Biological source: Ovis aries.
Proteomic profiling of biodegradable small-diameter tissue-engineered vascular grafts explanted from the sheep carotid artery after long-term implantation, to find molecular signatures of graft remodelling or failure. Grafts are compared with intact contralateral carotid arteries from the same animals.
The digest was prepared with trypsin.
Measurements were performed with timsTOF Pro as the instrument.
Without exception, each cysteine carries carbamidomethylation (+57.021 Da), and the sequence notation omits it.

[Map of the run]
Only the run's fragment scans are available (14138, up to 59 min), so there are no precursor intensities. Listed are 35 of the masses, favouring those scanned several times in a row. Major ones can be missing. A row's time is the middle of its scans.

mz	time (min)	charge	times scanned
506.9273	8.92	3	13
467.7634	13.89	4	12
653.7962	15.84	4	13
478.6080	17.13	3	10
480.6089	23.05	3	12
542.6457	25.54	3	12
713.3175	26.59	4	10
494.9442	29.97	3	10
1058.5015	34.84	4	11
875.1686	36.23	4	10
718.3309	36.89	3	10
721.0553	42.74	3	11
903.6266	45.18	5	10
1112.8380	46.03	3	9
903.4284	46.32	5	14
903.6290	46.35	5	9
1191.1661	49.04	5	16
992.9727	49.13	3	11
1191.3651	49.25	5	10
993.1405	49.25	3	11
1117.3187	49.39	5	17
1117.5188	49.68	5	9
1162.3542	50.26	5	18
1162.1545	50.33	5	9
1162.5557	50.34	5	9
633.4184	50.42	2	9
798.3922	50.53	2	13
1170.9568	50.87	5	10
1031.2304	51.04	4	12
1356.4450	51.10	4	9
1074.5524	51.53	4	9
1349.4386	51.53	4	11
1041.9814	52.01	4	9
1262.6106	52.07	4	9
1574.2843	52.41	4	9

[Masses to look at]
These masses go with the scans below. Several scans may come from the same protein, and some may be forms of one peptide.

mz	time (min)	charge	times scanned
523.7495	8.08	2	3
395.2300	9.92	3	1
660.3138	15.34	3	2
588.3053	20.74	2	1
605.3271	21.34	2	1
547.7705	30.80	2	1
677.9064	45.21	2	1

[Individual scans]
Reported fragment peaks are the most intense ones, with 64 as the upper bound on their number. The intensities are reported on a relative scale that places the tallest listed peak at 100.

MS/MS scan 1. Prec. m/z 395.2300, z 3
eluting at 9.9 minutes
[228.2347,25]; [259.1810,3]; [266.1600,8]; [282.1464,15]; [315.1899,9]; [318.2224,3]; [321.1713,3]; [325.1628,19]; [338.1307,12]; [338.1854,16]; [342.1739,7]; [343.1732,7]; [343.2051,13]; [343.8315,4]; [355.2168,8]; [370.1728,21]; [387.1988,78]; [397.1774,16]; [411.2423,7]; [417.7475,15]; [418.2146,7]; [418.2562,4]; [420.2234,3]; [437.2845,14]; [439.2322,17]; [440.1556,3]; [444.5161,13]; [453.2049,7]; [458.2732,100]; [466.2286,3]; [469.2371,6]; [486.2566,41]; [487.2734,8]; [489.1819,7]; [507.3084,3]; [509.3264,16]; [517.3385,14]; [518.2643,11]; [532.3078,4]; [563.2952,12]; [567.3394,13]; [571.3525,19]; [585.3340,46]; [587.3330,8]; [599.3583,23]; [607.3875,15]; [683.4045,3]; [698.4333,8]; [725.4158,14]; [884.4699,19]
Peak assignments: 266.1600 is y2-H2O, 370.1728 is b3-NH3, 387.1988 is b3, 439.2322 is internal-TSLH, 469.2371 is b4-NH3, 571.3525 is a5, 585.3340 is y5, 599.3583 is b5, 698.4333 is y6
Likeliest peptide: RTEVLTSLHK (high, 90%)

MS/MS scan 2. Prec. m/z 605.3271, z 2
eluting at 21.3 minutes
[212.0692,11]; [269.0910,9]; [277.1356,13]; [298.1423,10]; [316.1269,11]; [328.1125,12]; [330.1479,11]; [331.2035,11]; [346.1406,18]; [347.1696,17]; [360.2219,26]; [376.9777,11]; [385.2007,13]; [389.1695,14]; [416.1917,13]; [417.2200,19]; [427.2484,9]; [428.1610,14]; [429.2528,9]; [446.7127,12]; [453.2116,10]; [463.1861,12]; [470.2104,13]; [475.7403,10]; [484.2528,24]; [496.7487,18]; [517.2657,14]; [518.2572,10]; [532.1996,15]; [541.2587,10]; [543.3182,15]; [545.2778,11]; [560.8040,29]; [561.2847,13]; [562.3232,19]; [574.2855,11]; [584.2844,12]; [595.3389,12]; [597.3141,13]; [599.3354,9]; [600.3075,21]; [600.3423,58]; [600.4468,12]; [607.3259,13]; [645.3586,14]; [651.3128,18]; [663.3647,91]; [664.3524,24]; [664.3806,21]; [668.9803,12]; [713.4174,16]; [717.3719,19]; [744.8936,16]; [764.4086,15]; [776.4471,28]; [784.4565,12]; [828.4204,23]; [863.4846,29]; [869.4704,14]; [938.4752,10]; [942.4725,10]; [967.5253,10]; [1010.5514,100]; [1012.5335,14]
Peak assignments: 330.1479 is b3-NH3, 347.1696 is b3, 360.2219 is y3, 416.1917 is b4-H2O, 560.8040 is y10-H2O^2+, 561.2847 is y10-NH3^2+, 562.3232 is y5, 645.3586 is y6-H2O, 663.3647 is y6, 776.4471 is y7, 863.4846 is y8, 1010.5514 is y9
Likeliest peptide: AQFSITTTNVK (very high, 99%)

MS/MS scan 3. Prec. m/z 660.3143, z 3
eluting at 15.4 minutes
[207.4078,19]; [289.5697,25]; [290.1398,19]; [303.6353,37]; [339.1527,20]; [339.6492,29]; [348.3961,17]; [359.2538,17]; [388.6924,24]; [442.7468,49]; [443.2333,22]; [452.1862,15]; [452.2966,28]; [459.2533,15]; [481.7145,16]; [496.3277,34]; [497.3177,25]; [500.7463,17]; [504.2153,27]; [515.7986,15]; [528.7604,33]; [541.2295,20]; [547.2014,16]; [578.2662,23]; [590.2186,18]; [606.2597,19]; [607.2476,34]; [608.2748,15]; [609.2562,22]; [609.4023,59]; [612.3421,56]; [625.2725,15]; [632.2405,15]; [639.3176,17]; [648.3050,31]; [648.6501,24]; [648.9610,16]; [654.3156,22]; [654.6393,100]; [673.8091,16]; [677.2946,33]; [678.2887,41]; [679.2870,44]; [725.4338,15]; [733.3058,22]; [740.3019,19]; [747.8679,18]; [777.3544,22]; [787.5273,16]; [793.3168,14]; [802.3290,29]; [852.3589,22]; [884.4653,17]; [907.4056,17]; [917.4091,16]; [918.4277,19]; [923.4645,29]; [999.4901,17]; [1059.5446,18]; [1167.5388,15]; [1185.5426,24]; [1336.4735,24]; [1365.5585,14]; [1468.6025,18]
Peak assignments: 303.6353 is b5-H2O^2+, 339.1527 is b6-H2O^2+, 339.6492 is b6-NH3^2+, 388.6924 is b7-H2O^2+, 481.7145 is b9-H2O^2+, 496.3277 is y4, 528.7604 is y9^2+, 606.2597 is b5-H2O, 607.2476 is b5-NH3, 609.4023 is y5, 654.3156 is precursor-H2O^3+, 654.6393 is precursor-NH3^3+, 677.2946 is b6-H2O, 678.2887 is b6-NH3, 733.3058 is b13-H2O^2+, 777.3544 is b7-NH3, 802.3290 is b14-NH3^2+, 884.4653 is y7, 917.4091 is y16-NH3^2+, 999.4901 is y8, 1167.5388 is y10-H2O, 1185.5426 is y10
Likeliest peptide: QQTEHAVEGDCDIHVLK (high, 90%)

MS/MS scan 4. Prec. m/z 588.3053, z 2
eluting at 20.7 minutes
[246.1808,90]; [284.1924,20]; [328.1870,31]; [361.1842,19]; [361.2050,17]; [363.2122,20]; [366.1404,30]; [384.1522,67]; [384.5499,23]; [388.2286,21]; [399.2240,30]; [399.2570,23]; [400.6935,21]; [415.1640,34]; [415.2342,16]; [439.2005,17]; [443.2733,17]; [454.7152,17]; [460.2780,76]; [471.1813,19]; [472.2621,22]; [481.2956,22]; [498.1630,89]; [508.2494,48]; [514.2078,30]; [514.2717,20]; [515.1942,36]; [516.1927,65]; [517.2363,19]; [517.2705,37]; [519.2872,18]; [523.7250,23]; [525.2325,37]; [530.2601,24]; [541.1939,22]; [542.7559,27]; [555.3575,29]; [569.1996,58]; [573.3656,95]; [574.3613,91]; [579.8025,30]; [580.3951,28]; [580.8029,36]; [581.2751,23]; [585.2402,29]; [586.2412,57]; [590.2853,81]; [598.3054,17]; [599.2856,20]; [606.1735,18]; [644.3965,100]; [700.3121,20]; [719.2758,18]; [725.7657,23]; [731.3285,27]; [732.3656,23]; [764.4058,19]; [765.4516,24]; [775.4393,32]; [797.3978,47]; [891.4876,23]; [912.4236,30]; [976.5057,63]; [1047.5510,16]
Peak assignments: 246.1808 is y2, 328.1870 is internal-IVD, 361.2050 is y3, 384.1522 is b4-NH3, 388.2286 is y7^2+, 399.2240 is internal-AIVD, 415.2342 is internal-MAIV, 460.2780 is y4, 514.2078 is b5-H2O, 515.1942 is b5-NH3, 555.3575 is y5-H2O, 573.3656 is y5, 579.8025 is precursor-NH3^2+, 585.2402 is b6-H2O, 644.3965 is y6, 775.4393 is y7, 797.3978 is b8-H2O, 912.4236 is b9-H2O, 976.5057 is y9, 1047.5510 is y10
Likeliest peptide: QASNMAIVDVK (very high, 99%)

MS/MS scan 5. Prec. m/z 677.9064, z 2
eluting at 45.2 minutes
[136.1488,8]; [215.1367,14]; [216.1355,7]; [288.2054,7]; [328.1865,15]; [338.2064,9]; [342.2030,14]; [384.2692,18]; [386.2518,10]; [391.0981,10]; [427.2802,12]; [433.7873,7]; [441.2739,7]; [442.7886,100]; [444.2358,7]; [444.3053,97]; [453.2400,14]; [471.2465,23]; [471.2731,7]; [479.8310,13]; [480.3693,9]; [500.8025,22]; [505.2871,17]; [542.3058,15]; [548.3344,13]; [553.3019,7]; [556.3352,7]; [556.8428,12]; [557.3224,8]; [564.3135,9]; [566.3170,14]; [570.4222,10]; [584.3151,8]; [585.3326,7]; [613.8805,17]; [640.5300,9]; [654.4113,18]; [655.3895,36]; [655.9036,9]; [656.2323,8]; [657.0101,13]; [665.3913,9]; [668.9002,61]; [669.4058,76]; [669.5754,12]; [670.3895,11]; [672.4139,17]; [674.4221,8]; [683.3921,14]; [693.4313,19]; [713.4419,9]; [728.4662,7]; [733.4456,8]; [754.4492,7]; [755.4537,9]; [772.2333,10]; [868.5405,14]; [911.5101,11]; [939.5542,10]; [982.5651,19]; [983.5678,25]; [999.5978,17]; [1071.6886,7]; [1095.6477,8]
Peak assignments: 215.1367 is a2, 288.2054 is y2, 328.1865 is internal-DLV, 338.2064 is b3-H2O, 342.2030 is internal-IID, 386.2518 is y6^2+, 427.2802 is y3-NH3, 433.7873 is y7-H2O^2+, 441.2739 is internal-IDLV, 442.7886 is y7^2+, 444.3053 is y3, 453.2400 is b4-H2O, 471.2465 is b4, 542.3058 is y4-NH3, 548.3344 is y9-NH3^2+, 556.8428 is y9^2+, 566.3170 is b5-H2O, 654.4113 is y5-H2O, 655.3895 is y5-NH3, 665.3913 is b6-H2O, 668.9002 is precursor-H2O^2+, 669.4058 is precursor-H2O^2+ 13C, 672.4139 is y5, 683.3921 is b6, 754.4492 is y6-NH3, 911.5101 is b8, 982.5651 is y8-NH3, 999.5978 is y8, 1095.6477 is y9-NH3
Likeliest peptide: EIIDLVLDRIR (low, 50%); ELIDLVLDRIR (low, 50%)
The I/L forms fit the peaks equally well.

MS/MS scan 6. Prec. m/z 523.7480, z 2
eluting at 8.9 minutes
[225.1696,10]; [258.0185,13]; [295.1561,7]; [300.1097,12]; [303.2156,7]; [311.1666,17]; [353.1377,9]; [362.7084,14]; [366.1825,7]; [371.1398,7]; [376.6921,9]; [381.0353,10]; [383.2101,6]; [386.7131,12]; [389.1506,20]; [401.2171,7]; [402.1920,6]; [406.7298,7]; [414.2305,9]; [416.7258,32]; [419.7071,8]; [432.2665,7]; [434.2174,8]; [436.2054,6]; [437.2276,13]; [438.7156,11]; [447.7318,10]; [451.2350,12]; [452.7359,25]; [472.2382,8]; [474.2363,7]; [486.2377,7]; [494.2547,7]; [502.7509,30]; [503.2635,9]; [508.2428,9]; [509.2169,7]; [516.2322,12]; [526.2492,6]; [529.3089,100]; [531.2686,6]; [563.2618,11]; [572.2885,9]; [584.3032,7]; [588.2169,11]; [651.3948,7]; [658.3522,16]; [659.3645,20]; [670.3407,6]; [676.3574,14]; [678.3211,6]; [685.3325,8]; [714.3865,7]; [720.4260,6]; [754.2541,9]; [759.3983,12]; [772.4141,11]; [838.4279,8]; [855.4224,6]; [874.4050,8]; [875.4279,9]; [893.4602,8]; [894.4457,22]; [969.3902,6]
Peak assignments: 303.2156 is y2, 371.1398 is b3-H2O, 389.1506 is b3, 437.2276 is y7^2+, 529.3089 is y4, 658.3522 is y5, 759.3983 is y6, 855.4224 is y7-H2O
Likeliest peptide: [+42.0106]-MNTEPERK (very high, 99%)

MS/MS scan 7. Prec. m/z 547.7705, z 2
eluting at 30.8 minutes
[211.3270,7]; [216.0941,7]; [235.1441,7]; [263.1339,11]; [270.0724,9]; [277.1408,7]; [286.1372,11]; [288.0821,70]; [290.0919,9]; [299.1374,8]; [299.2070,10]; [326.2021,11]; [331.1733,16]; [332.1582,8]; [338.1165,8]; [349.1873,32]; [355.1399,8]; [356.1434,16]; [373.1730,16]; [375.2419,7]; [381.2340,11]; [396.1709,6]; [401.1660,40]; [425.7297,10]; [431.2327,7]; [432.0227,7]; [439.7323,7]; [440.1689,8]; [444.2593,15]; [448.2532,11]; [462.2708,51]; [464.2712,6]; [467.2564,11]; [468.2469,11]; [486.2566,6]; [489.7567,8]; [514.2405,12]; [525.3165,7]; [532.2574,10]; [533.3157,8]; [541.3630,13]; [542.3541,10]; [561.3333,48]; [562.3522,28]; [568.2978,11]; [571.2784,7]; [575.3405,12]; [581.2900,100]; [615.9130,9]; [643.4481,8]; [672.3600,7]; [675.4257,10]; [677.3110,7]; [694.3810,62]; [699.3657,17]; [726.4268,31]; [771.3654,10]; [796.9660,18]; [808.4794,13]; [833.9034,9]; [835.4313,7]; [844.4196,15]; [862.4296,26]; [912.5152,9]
Peak assignments: 270.0724 is b3-H2O, 286.1372 is internal-GDI, 288.0821 is b3, 299.2070 is internal-LGK, 349.1873 is internal-GKY, 373.1730 is a4, 396.1709 is y3, 401.1660 is b4, 448.2532 is internal-GKYV, 462.2708 is internal-LGKY, 486.2566 is a5, 514.2405 is b5, 571.2784 is b6, 581.2900 is y5, 694.3810 is y6, 699.3657 is b7, 844.4196 is b8-H2O, 862.4296 is b8
Likeliest peptide: DGDILGKYVD (very high, 99%)

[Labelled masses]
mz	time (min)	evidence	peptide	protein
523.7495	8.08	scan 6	[+42.0106]-MNTEPERK	BLVRA
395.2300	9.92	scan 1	RTEVLTSLHK	Alpha-2-macroglobulin (A0A836D4P6)
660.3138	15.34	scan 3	QQTEHAVEGDCDIHVLK	AHSG
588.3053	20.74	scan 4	QASNMAIVDVK	Alpha-2-macroglobulin (A0A836D4P6)
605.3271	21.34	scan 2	AQFSITTTNVK	Alpha-2-macroglobulin (A0A836D4P6)
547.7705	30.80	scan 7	DGDILGKYVD	10 kDa heat shock protein, mitochondrial (A0A836A170)
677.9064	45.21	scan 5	EIIDLVLDRIR (I or L uncertain)	TUBA1B

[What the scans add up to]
- Scans 1, 2 and 4: 3 peptides of Alpha-2-macroglobulin (JEQ12_014972, A0A836D4P6). These scans cover residues 405-415, 1171-1180 and 1382-1392 of its 1693 residues.